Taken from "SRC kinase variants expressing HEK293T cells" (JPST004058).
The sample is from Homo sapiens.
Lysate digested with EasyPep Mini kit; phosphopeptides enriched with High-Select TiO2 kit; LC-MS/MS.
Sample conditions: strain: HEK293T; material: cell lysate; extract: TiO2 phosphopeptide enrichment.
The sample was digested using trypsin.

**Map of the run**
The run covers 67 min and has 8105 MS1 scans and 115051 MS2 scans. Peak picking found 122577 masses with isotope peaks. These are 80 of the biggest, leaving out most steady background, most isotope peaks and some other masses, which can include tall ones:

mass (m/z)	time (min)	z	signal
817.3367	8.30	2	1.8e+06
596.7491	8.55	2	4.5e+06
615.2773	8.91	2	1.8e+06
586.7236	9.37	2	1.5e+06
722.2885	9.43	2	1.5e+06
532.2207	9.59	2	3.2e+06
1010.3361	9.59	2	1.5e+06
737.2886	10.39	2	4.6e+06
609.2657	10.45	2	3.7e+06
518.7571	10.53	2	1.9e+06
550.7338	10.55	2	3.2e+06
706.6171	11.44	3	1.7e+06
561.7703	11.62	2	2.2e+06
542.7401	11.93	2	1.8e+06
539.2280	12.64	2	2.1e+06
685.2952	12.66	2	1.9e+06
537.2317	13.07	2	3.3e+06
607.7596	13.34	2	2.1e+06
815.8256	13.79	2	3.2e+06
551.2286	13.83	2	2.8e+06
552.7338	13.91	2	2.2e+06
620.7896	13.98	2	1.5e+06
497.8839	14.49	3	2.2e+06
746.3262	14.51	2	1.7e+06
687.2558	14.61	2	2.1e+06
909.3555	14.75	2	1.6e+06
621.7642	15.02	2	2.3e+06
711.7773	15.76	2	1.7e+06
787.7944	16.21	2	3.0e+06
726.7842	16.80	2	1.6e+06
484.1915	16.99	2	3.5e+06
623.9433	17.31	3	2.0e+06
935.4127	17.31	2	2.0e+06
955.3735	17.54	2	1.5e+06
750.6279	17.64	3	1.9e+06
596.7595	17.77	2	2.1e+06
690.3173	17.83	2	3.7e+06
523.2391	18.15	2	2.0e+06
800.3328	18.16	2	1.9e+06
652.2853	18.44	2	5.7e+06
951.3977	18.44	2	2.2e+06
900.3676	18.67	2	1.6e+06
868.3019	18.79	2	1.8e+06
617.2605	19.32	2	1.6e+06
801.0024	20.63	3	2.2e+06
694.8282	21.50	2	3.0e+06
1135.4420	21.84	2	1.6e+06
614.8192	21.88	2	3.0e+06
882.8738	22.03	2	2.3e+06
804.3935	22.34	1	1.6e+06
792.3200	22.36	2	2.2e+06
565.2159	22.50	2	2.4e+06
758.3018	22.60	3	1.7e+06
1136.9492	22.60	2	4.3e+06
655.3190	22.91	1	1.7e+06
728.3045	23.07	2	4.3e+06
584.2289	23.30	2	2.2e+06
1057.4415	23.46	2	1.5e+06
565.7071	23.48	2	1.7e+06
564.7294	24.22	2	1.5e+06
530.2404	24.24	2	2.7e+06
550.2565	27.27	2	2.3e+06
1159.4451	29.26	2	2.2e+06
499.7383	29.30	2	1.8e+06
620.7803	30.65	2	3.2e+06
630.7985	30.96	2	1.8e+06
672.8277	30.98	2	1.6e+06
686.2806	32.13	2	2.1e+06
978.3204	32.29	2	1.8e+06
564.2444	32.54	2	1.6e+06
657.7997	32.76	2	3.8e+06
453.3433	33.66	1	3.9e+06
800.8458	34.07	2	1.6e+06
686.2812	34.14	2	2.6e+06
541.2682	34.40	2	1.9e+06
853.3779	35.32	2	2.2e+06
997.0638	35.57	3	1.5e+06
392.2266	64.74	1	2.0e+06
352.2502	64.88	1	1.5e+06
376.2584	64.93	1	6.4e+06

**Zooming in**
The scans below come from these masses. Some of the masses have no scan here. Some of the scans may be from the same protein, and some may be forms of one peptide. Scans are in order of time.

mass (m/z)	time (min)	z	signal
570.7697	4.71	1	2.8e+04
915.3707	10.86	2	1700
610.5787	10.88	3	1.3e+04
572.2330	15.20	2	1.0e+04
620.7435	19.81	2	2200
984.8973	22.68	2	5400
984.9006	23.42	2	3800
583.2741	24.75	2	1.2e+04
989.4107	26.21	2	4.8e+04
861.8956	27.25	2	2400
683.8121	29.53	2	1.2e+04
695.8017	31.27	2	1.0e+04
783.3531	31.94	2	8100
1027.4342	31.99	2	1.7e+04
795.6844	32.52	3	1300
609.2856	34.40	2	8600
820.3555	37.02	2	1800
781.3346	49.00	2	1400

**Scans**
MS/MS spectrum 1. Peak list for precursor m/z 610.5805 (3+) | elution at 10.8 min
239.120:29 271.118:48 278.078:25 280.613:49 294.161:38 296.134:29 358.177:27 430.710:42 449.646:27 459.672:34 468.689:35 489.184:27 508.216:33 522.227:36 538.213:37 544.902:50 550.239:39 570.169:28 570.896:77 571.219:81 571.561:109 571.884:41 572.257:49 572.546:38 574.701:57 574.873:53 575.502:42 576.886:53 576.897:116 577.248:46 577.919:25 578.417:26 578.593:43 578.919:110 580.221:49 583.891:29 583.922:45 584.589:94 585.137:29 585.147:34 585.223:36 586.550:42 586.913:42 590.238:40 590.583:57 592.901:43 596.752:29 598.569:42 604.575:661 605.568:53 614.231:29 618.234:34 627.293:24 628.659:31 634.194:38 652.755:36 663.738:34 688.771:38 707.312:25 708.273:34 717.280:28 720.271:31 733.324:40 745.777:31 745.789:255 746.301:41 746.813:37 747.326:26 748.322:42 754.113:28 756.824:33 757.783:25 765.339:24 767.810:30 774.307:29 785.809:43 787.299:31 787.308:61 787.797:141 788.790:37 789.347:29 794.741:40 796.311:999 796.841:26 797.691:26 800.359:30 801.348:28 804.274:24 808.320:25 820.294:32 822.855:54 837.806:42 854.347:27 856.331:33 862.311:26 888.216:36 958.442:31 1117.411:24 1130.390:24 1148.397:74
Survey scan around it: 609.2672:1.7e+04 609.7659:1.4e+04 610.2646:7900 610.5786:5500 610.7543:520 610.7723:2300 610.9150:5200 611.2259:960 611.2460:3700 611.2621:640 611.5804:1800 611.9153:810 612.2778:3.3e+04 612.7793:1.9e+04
First choice: THTGERPY(ph)AC(cam)ANC(cam)GR
Assignment confidence: almost certain
Source protein: Zinc finger protein 316 (ZNF316, A6NFI3)
Assignments: 577.248 -> y5; 808.320 -> y7; 1148.397 -> y9; 574.701 -> y9^2; 652.755 -> y10^2; 717.280 -> y11^2; 745.789 -> y12^2; 796.311 -> y13^2; 576.897 -> y14^3; 489.184 -> y4-NH3; 280.613 -> y5-NH3^2; 708.273 -> y11-H2O^2; 787.308 -> y13-H2O^2; 787.797 -> y13-NH3^2; 856.331 -> y14-NH3^2; 508.216 -> b5-H2O; 538.213 -> b9-H2O^2; 618.234 -> b10-H2O^2; 577.919 -> precursor-H3PO4^3; 604.575 -> precursor-H2O^3; 296.134 -> internal-HTG

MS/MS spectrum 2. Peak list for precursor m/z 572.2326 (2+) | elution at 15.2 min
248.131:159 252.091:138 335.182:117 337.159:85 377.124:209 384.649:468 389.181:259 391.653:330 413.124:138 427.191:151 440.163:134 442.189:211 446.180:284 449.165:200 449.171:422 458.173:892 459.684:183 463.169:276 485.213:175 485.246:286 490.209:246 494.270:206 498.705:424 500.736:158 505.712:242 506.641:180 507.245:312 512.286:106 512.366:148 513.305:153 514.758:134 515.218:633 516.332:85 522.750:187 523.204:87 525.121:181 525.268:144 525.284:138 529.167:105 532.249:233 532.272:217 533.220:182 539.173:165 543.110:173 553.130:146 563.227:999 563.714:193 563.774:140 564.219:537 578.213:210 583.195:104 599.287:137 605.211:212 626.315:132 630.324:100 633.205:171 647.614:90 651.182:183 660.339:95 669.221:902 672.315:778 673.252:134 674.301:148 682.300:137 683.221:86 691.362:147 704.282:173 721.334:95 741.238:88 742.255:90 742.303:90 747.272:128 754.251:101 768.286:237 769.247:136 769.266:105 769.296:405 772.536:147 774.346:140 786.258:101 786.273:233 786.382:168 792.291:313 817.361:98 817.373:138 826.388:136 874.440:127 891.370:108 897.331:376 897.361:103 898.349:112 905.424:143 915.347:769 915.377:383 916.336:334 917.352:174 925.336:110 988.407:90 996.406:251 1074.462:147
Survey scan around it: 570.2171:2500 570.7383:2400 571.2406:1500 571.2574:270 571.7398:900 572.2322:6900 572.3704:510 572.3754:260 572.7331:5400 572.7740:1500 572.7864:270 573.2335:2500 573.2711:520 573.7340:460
First choice: DLY(ph)C(cam)HKVE
Assignment confidence: almost certain
Source protein: Isoform 6 of cAMP-responsive element modulator (CREM, Q03060-8) (or a close relative)
Assignments: 512.286 -> y4; 672.315 -> y5; 915.347 -> y6; 458.173 -> y6^2; 769.247 -> b5; 897.331 -> b6; 449.171 -> b6^2; 996.406 -> b7; 498.705 -> b7^2; 494.270 -> y4-H2O; 248.131 -> y4-NH3^2; 505.712 -> y7-H2O^2; 440.163 -> b6-H2O^2; 563.227 -> precursor-H2O^2; 563.714 -> precursor-NH3^2; 669.221 -> internal-Y(ph)C(cam)HK

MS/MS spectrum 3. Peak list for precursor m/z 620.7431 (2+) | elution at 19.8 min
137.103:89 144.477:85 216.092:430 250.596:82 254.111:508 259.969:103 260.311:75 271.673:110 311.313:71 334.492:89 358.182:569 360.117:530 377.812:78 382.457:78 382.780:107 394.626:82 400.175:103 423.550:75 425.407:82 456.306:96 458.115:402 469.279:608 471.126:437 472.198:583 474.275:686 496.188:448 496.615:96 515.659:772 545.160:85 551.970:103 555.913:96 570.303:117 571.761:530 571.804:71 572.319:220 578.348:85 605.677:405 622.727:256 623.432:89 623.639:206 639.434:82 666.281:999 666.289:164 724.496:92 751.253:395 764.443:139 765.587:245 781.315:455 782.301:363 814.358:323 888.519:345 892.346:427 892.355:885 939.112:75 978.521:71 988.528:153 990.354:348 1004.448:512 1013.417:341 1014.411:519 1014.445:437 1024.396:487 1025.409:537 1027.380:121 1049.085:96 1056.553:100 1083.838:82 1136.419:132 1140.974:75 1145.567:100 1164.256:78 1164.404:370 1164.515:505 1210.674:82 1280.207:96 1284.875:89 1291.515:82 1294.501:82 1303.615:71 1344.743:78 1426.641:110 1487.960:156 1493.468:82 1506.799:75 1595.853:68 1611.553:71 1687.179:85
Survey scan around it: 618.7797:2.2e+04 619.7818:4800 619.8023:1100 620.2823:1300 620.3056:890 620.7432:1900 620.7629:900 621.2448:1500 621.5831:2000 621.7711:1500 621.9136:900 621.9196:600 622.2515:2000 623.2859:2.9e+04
First choice: SENEDIY(ph)YK
Assignment confidence: less likely
Other candidates: SENEDIYY(ph)K, less likely
These differ only in where the modification sits.
Source protein: Adhesion G protein-coupled receptor L2 (ADGRL2, O95490), if the peptide is right
Assignments for the leading candidate: 666.289 -> y4; 781.315 -> y5; 1024.396 -> y7; 892.346 -> y6-H2O; 1136.419 -> y8-NH3; 571.761 -> precursor-H3PO4^2

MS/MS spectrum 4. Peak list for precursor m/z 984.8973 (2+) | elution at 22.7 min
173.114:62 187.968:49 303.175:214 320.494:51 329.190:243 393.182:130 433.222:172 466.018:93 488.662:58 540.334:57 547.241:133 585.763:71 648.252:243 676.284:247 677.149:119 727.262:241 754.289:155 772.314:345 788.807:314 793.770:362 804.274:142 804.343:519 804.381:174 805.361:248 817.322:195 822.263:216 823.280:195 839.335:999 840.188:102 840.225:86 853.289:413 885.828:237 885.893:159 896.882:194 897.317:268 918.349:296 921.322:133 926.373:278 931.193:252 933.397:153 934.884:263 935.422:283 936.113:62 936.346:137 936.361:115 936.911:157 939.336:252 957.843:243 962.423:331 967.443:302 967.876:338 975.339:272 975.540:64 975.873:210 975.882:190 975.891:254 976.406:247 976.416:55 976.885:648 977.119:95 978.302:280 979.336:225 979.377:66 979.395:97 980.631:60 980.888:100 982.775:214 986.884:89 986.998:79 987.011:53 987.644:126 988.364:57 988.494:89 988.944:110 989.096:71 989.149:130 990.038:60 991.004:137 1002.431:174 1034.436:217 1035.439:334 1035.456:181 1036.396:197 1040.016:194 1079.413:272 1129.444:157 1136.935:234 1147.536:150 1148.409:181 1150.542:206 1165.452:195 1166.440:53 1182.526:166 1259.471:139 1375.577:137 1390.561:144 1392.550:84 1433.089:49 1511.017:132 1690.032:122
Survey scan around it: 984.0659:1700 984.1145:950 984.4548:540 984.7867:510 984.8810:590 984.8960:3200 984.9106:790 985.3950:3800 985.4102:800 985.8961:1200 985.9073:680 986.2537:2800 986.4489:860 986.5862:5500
First choice: YQTGEY(ph)LTEQEDEQR
Assignment confidence: almost certain
Source protein: BCL-6 corepressor-like protein 1 (BCORL1, Q5H9F3)
Assignments: 303.175 -> y2; 547.241 -> y4; 676.284 -> y5; 804.343 -> y6; 933.397 -> y7; 1034.436 -> y8; 1147.536 -> y9; 1390.561 -> y10; 788.807 -> y12^2; 839.335 -> y13^2; 393.182 -> b3; 822.263 -> b6; 1036.396 -> b8; 1165.452 -> b9; 804.274 -> b6-H2O; 1148.409 -> b9-NH3; 975.891 -> precursor-H2O^2

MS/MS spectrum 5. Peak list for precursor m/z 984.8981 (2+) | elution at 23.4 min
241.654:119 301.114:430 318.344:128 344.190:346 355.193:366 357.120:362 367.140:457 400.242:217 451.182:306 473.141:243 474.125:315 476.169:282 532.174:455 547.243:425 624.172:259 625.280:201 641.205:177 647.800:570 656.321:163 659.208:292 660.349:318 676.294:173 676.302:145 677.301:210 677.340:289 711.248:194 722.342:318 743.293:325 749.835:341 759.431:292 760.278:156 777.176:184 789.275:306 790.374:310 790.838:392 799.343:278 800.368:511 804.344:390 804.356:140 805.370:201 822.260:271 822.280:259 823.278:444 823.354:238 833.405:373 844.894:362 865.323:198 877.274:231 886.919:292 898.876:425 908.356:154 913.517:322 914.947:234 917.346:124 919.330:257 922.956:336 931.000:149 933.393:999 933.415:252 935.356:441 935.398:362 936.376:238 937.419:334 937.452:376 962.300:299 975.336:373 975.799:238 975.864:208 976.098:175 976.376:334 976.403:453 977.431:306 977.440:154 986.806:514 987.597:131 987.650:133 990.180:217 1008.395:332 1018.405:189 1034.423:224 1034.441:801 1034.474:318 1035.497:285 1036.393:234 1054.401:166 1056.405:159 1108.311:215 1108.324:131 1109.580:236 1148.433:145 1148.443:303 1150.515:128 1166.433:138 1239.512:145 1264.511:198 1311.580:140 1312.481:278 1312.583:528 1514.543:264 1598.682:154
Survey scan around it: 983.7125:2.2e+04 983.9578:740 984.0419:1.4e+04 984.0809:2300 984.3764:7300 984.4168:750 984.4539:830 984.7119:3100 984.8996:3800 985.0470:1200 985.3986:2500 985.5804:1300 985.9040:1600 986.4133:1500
Same precursor as scan 4. A modification may sit on another residue here, which would move the fragments between the two sites. Recurring here: that scan's b6, b8, y4, y5, y6, y7 and y8.
First choice: Y(ph)QTGEYLTEQEDEQR
Assignment confidence: almost certain
Source protein: BCL-6 corepressor-like protein 1 (BCORL1, Q5H9F3)
Assignments: 547.243 -> y4; 676.294 -> y5; 804.344 -> y6; 933.393 -> y7; 1034.441 -> y8; 799.343 -> y13^2; 473.141 -> b3; 659.208 -> b5; 822.280 -> b6; 935.356 -> b7; 1036.393 -> b8; 790.838 -> y13-NH3^2; 641.205 -> b5-H2O; 917.346 -> b7-H2O; 1018.405 -> b8-H2O; 1148.433 -> b9-NH3; 976.376 -> precursor-NH3^2; 451.182 -> internal-TGEY

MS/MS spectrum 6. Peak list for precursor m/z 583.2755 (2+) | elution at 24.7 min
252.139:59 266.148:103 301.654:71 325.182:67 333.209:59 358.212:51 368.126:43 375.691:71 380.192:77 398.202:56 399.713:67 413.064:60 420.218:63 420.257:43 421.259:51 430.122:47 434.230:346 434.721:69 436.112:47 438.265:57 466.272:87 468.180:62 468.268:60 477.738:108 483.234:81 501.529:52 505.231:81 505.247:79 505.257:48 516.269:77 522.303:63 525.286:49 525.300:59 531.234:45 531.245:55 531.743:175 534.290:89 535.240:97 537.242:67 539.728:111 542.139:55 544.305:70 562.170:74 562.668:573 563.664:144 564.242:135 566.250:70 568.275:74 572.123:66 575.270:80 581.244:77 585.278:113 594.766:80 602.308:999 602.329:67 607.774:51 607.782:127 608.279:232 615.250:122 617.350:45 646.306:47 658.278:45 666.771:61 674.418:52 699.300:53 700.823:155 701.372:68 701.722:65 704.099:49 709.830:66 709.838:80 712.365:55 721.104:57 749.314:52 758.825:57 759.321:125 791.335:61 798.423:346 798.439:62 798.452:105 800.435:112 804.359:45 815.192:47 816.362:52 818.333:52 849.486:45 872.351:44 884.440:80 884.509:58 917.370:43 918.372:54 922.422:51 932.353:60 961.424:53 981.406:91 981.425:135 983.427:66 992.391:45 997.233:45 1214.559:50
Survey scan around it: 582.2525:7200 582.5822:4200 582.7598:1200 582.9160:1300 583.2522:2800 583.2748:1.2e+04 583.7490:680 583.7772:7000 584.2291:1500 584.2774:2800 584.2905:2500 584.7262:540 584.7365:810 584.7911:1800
First choice: LSS(ph)PVPAVC(cam)R
Assignment confidence: highly likely
Other candidates: LS(ph)SPVPAVC(cam)R, less likely
These differ only in where the modification sits.
Source protein: Ribonuclease H2 subunit A (RNASEH2A, O75792)
Assignments for the leading candidate: 505.257 -> y4; 602.308 -> y5; 301.654 -> y5^2; 701.372 -> y6; 798.423 -> y7; 399.713 -> y7^2; 368.126 -> b3; 564.242 -> b5; 585.278 -> y5-NH3; 434.230 -> y8-H3PO4^2; 477.738 -> y9-H3PO4^2; 466.272 -> b5-H3PO4; 534.290 -> precursor-H3PO4^2

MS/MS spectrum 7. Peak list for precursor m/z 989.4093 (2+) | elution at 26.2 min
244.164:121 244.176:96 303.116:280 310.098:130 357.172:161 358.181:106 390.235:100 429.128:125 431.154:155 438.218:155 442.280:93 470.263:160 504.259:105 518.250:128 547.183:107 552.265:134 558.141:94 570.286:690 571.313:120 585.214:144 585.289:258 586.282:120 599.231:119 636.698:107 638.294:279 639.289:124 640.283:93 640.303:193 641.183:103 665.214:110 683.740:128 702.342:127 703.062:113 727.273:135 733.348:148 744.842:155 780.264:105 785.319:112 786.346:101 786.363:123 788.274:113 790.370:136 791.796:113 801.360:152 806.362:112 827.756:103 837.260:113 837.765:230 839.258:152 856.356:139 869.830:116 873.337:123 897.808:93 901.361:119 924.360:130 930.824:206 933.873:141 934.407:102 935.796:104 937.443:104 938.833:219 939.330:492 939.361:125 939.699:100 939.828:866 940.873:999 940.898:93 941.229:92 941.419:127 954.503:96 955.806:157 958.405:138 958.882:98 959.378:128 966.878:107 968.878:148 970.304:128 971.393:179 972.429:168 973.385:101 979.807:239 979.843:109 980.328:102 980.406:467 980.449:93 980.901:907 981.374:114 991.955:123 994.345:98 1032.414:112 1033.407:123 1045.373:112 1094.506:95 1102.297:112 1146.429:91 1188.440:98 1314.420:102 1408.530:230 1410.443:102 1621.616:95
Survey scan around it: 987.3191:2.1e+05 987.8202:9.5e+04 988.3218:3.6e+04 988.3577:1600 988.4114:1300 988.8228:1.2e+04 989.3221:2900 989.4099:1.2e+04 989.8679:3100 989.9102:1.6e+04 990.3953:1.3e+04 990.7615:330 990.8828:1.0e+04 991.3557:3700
First choice: LQDLDTDY(ph)GSGYPNDPK
Assignment confidence: highly likely
Source protein: Ribonuclease H2 subunit A (RNASEH2A, O75792)
Assignments: 244.164 -> y2; 570.286 -> y5; 733.348 -> y6; 790.370 -> y7; 1621.616 -> y14; 357.172 -> b3; 470.263 -> b4; 585.289 -> b5; 801.360 -> b7; 1188.440 -> b10; 1408.530 -> b12; 924.360 -> y16-NH3^2; 980.406 -> precursor-H2O^2; 980.901 -> precursor-NH3^2

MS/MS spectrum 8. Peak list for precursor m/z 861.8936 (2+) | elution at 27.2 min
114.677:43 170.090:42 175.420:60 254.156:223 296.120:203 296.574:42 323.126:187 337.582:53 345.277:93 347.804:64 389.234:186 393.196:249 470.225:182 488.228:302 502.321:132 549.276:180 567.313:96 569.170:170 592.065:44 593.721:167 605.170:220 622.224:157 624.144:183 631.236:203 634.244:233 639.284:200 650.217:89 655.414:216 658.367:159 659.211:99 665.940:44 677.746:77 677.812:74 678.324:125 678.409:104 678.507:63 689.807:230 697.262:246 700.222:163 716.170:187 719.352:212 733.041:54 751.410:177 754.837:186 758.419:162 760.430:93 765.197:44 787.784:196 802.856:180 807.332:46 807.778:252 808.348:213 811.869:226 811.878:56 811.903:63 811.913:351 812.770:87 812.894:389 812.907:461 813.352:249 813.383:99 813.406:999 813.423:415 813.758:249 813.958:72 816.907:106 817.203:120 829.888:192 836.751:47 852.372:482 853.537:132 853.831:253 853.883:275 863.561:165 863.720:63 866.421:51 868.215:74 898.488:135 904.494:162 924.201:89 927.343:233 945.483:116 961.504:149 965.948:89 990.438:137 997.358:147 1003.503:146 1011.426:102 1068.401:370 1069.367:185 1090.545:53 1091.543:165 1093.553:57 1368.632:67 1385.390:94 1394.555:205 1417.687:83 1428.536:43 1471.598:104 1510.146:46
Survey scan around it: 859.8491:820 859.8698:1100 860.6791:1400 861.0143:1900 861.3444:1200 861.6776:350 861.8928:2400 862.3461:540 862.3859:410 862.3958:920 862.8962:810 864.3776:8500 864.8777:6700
First choice: RPS(ph)PDEPM(ox)TNLELK
Assignment confidence: highly likely
Source protein: Cysteine and histidine-rich domain-containing protein 1 (CHORDC1, Q9UHD1)
Assignments: 389.234 -> y3; 502.321 -> y4; 961.504 -> y8; 1090.545 -> y9; 254.156 -> b2; 812.907 -> precursor-H3PO4^2; 829.888 -> precursor-CH4SO^2

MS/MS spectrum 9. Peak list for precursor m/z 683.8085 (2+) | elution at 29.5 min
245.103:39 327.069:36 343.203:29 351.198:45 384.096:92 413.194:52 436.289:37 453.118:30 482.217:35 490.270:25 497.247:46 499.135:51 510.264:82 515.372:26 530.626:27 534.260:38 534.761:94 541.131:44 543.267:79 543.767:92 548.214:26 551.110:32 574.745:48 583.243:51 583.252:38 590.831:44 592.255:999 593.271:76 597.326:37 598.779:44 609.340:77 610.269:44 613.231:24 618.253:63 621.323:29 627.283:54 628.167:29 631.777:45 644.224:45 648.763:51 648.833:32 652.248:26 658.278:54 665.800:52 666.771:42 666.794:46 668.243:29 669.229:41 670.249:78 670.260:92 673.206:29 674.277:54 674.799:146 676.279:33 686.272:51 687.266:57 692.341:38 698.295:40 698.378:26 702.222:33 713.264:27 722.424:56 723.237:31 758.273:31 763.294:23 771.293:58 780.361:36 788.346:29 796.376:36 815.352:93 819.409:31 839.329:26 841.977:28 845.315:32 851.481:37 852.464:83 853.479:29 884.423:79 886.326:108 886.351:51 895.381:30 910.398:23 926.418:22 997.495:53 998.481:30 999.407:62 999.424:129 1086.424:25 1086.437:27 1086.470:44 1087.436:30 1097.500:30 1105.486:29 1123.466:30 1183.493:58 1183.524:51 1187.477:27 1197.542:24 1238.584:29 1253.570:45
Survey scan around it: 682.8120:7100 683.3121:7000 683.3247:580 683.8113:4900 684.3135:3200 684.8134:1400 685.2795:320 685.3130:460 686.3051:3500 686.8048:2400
First choice: NGTY(ph)ELVYTAR
Assignment confidence: more likely than not
Other candidates: NGT(ph)YELVYTAR, less likely
These differ only in where the modification sits.
Source protein: Tripartite motif-containing protein 3 (TRIM3, O75382)
Assignments for the leading candidate: 510.264 -> y4; 609.340 -> y5; 722.424 -> y6; 758.273 -> b6; 628.167 -> b5-NH3; 839.329 -> b7-H2O; 674.799 -> precursor-H2O^2

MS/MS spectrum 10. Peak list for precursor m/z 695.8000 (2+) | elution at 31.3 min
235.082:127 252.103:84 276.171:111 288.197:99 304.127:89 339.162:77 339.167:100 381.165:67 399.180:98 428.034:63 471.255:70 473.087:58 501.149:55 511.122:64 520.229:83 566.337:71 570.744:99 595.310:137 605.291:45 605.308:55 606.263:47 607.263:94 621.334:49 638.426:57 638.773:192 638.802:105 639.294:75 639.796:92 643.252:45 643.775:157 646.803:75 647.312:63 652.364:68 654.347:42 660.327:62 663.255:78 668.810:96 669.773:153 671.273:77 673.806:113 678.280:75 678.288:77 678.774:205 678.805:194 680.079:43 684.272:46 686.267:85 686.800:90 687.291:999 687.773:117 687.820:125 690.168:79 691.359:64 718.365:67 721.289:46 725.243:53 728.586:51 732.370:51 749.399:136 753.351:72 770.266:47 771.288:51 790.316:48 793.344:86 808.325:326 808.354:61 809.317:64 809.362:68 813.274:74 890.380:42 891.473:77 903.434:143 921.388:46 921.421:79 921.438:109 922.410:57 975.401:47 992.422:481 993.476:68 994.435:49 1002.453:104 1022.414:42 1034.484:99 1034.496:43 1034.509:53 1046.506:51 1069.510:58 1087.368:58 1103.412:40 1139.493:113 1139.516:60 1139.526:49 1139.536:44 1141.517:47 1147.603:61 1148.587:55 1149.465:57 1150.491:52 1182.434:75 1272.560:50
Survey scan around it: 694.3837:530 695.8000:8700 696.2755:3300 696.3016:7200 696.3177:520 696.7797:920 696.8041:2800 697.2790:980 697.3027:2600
First choice: NHFY(ph)QFGEIR
Assignment confidence: almost certain
Source protein: Pre-mRNA-splicing factor RBM22 (RBM22, Q9NW64)
Assignments: 621.334 -> y5; 749.399 -> y6; 992.422 -> y7; 1139.493 -> y8; 638.773 -> y9^2; 399.180 -> b3; 770.266 -> b5; 1103.412 -> b8; 732.370 -> y6-NH3; 975.401 -> y7-NH3; 235.082 -> b2-NH3; 381.165 -> b3-H2O; 646.803 -> precursor-H3PO4^2; 686.800 -> precursor-H2O^2; 687.291 -> precursor-NH3^2

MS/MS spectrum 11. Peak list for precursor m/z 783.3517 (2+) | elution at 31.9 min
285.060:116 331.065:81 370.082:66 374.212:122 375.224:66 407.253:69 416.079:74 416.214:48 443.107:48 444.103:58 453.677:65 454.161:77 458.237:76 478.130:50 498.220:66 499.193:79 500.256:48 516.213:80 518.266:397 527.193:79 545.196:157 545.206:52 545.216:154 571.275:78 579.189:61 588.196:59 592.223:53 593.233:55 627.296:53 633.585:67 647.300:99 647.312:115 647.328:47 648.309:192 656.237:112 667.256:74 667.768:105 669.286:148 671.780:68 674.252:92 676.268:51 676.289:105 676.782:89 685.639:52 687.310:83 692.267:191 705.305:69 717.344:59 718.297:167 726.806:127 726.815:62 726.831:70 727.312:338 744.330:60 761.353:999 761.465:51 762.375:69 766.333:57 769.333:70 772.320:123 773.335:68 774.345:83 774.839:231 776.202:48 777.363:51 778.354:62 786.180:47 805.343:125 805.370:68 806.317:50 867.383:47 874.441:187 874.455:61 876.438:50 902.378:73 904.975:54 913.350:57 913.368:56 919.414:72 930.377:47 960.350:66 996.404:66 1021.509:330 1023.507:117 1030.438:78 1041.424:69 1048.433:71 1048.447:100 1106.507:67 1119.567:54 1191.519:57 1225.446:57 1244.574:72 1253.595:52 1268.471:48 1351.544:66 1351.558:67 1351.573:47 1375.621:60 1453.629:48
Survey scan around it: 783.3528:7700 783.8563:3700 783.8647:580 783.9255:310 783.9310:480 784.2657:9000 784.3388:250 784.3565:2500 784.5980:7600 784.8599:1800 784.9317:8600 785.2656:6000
First choice: ITSY(ph)FLNEGSQAR
Assignment confidence: almost certain
Source protein: Ribonuclease H2 subunit A (RNASEH2A, O75792)
Assignments: 374.212 -> y3; 518.266 -> y5; 647.312 -> y6; 761.353 -> y7; 874.441 -> y8; 1021.509 -> y9; 1351.573 -> y11; 676.289 -> y11^2; 726.815 -> y12^2; 545.196 -> b4; 692.267 -> b5; 805.343 -> b6; 919.414 -> b7; 1048.433 -> b8; 500.256 -> y5-H2O; 744.330 -> y7-NH3; 667.768 -> y11-NH3^2; 718.297 -> y12-NH3^2; 527.193 -> b4-H2O; 674.252 -> b5-H2O; 902.378 -> b7-NH3; 1030.438 -> b8-H2O; 777.363 -> a6; 774.345 -> precursor-H2O^2; 774.839 -> precursor-NH3^2; 579.189 -> internal-TSY(ph)F

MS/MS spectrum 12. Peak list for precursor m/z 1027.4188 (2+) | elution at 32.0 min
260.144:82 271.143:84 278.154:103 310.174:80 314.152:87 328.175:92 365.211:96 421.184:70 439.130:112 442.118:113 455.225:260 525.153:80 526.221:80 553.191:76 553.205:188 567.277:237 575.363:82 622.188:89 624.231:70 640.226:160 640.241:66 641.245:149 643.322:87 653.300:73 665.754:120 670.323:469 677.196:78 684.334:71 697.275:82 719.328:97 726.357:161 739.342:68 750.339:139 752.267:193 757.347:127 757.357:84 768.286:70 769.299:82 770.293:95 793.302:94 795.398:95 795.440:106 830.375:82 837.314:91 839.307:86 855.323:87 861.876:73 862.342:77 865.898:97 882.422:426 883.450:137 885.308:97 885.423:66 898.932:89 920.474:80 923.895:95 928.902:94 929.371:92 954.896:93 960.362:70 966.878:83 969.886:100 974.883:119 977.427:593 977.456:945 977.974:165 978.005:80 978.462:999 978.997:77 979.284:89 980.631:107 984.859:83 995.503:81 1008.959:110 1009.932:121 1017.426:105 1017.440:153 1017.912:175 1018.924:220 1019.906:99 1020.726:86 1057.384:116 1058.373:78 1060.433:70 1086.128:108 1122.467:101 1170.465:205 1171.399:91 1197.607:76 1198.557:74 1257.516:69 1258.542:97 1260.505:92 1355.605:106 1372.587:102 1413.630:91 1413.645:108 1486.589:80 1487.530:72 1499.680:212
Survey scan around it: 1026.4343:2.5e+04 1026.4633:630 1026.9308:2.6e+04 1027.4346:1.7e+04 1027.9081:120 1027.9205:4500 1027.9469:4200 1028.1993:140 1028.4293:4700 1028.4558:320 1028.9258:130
First choice: not identified

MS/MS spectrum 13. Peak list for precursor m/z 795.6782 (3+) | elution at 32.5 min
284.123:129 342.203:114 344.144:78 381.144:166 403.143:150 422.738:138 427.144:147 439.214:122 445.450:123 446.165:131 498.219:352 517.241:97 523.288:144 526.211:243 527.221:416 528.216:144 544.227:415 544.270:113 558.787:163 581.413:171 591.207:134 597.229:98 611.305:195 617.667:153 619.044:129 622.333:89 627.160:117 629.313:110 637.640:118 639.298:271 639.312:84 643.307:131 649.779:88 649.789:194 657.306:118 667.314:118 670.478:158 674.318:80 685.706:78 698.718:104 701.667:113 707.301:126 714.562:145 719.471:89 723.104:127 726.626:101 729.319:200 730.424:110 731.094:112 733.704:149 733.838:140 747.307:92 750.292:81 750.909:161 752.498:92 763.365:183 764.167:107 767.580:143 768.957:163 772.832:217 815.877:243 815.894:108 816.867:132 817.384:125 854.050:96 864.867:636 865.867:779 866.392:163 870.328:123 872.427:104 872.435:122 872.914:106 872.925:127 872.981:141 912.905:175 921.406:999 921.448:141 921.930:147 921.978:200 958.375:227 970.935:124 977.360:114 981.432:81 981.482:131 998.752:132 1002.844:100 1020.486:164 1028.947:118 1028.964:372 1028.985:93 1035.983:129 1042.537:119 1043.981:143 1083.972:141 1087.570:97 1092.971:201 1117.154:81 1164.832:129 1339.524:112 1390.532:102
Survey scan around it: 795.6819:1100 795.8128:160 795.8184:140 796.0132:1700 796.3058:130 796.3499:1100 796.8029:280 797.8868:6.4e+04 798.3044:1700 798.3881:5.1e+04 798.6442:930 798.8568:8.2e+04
First choice: EAEDVIWEDSAS(ph)ENQEGLRK
Assignment confidence: more likely than not
Other candidates: EAEDVIWEDS(ph)ASENQEGLRK, less likely
These differ only in where the modification sits.
Source protein: Ribonuclease H2 subunit A (RNASEH2A, O75792)
Assignments for the leading candidate: 730.424 -> y6; 422.738 -> y7^2; 649.789 -> y11^2; 707.301 -> y12^2; 864.867 -> y14^2; 921.406 -> y15^2; 970.935 -> y16^2; 1092.971 -> y18^2; 544.227 -> b5; 657.306 -> b6; 1042.537 -> y9-H3PO4; 815.877 -> y14-H3PO4^2; 872.427 -> y15-H3PO4^2; 912.905 -> y15-NH3^2; 1043.981 -> y18-H3PO4^2; 1083.972 -> y18-H2O^2; 427.144 -> b4-H2O; 526.211 -> b5-H2O; 639.298 -> b6-H2O; 629.313 -> a6; 344.144 -> internal-EDV; 403.143 -> internal-EDSA; 872.925 -> y15-H3PO4^2+i

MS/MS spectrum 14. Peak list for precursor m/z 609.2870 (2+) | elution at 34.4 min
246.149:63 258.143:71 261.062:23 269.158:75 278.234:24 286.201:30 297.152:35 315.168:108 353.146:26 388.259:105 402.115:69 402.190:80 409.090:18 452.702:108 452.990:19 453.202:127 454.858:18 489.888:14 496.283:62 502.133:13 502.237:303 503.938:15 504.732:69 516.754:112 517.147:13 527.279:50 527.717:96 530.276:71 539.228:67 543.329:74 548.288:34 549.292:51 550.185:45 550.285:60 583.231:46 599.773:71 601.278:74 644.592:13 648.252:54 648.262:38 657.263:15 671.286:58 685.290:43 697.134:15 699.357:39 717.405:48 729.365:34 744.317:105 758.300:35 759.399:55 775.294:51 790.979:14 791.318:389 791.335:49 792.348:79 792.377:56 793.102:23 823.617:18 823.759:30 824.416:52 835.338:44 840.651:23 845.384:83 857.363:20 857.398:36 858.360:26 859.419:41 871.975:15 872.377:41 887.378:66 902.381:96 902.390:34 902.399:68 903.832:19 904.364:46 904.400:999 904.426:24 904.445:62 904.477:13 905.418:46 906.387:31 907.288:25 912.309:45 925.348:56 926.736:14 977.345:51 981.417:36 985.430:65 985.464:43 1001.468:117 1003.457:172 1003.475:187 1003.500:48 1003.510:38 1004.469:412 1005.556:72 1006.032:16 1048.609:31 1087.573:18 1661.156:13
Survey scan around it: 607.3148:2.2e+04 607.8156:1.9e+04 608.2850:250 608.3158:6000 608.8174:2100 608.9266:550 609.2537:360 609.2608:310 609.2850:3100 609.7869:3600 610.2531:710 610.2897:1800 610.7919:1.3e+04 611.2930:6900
First choice: DVVLY(ph)C(cam)LQK
Assignment confidence: almost certain
Source protein: BCL-6 corepressor-like protein 1 (BCORL1, Q5H9F3)
Assignments: 388.259 -> y3; 548.288 -> y4; 791.318 -> y5; 904.400 -> y6; 452.702 -> y6^2; 1003.475 -> y7; 502.237 -> y7^2; 258.143 -> y2-NH3; 530.276 -> y4-H2O; 887.378 -> y6-NH3

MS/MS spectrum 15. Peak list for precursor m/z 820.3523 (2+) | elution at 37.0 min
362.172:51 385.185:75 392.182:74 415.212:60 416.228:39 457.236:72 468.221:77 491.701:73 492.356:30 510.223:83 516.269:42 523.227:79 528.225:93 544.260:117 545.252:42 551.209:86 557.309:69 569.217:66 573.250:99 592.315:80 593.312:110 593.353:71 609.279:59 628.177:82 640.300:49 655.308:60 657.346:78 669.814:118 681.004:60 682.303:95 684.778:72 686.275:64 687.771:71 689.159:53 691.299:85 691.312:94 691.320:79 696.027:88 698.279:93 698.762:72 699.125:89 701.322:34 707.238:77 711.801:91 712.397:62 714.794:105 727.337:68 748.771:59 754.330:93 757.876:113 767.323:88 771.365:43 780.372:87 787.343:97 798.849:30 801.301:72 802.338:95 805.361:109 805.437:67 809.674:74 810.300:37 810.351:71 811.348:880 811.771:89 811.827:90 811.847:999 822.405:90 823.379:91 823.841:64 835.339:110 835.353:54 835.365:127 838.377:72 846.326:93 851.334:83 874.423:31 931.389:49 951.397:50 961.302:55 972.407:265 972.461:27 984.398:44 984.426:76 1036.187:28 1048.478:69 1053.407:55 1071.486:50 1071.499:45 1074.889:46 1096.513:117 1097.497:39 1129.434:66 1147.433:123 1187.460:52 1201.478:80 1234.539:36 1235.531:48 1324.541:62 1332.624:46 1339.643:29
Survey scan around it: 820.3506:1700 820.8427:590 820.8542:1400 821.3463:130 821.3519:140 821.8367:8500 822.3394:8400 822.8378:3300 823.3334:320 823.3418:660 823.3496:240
First choice: EEFYVHY(ph)VGFNR
Assignment confidence: almost certain
Source protein: Histone acetyltransferase KAT8 (KAT8, Q9H7Z6)
Assignments: 592.315 -> y5; 835.353 -> y6; 972.407 -> y7; 1071.486 -> y8; 1234.539 -> y9; 691.312 -> y10^2; 569.217 -> b4; 805.361 -> b6; 1147.433 -> b8; 551.209 -> b4-H2O; 787.343 -> b6-H2O; 1129.434 -> b8-H2O; 771.365 -> precursor-H3PO4^2; 811.348 -> precursor-H2O^2; 811.847 -> precursor-NH3^2

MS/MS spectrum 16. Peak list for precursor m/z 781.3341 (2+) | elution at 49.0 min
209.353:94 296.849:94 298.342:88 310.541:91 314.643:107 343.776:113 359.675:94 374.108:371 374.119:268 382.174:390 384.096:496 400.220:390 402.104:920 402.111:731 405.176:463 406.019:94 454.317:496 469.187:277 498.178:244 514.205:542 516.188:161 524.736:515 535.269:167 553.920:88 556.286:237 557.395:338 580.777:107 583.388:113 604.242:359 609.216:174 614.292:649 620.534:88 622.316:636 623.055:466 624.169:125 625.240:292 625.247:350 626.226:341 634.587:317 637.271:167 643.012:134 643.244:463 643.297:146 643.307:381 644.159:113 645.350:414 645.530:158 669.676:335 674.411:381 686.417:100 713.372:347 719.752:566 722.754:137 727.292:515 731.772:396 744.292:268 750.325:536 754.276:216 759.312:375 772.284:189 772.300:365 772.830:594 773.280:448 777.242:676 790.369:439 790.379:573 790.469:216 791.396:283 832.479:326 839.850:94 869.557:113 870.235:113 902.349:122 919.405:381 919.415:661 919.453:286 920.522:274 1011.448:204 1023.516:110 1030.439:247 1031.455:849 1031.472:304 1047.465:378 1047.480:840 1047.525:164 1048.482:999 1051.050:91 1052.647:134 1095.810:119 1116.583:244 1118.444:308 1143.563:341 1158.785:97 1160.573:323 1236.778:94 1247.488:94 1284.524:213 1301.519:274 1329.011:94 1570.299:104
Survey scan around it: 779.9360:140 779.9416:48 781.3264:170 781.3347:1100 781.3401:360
First choice: Y(ph)GTLQEFSFFDK
Assignment confidence: almost certain
Source protein: Paired amphipathic helix protein Sin3b (SIN3B, O75182)
Assignments: 556.286 -> y4; 643.307 -> y5; 790.379 -> y6; 919.415 -> y7; 1047.480 -> y8; 1160.573 -> y9; 580.777 -> y9^2; 402.104 -> b3; 643.244 -> b5; 772.284 -> b6; 1030.439 -> y8-NH3; 622.316 -> y10-H2O^2; 384.096 -> b3-H2O; 625.240 -> b5-H2O; 626.226 -> b5-NH3; 754.276 -> b6-H2O; 902.349 -> b7-NH3; 374.108 -> a3; 744.292 -> a6; 772.830 -> precursor-NH3^2; 382.174 -> internal-FSF; 400.220 -> internal-GTLQ; 405.176 -> internal-QEF; 1048.482 -> y8+i

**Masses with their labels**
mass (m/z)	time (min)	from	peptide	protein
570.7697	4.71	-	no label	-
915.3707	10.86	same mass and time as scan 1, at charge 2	THTGERPY(ph)AC(cam)ANC(cam)GR	ZNF316
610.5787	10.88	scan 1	THTGERPY(ph)AC(cam)ANC(cam)GR	ZNF316
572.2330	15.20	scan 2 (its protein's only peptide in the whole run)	DLY(ph)C(cam)HKVE	CREM (or a close relative) (rests on one peptide)
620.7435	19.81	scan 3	SENEDIY(ph)YK (only a guess)	ADGRL2, if the peptide is right
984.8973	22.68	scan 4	YQTGEY(ph)LTEQEDEQR	BCORL1
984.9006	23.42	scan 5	Y(ph)QTGEYLTEQEDEQR	BCORL1
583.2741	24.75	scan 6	LSS(ph)PVPAVC(cam)R (site uncertain)	RNASEH2A
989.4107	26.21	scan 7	LQDLDTDY(ph)GSGYPNDPK	RNASEH2A
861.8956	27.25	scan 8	RPS(ph)PDEPM(ox)TNLELK	CHORDC1
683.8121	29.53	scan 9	NGTY(ph)ELVYTAR (site uncertain)	TRIM3
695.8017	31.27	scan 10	NHFY(ph)QFGEIR	RBM22
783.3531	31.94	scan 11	ITSY(ph)FLNEGSQAR	RNASEH2A
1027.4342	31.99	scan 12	no label	-
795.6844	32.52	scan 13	EAEDVIWEDSAS(ph)ENQEGLRK (site uncertain)	RNASEH2A
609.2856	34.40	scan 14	DVVLY(ph)C(cam)LQK	BCORL1
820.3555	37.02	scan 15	EEFYVHY(ph)VGFNR	KAT8
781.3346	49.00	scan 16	Y(ph)GTLQEFSFFDK	SIN3B

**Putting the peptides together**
- Scans 4, 5 and 14: 2 peptides of BCL-6 corepressor-like protein 1 (BCORL1, Q5H9F3). These scans cover residues 1340-1354 and 1510-1518 of its 1785 residues.
- Scans 6, 7, 11 and 13: 4 peptides of Ribonuclease H2 subunit A (RNASEH2A, O75792). These scans cover residues 16-25, 199-215 and 248-280 of its 299 residues.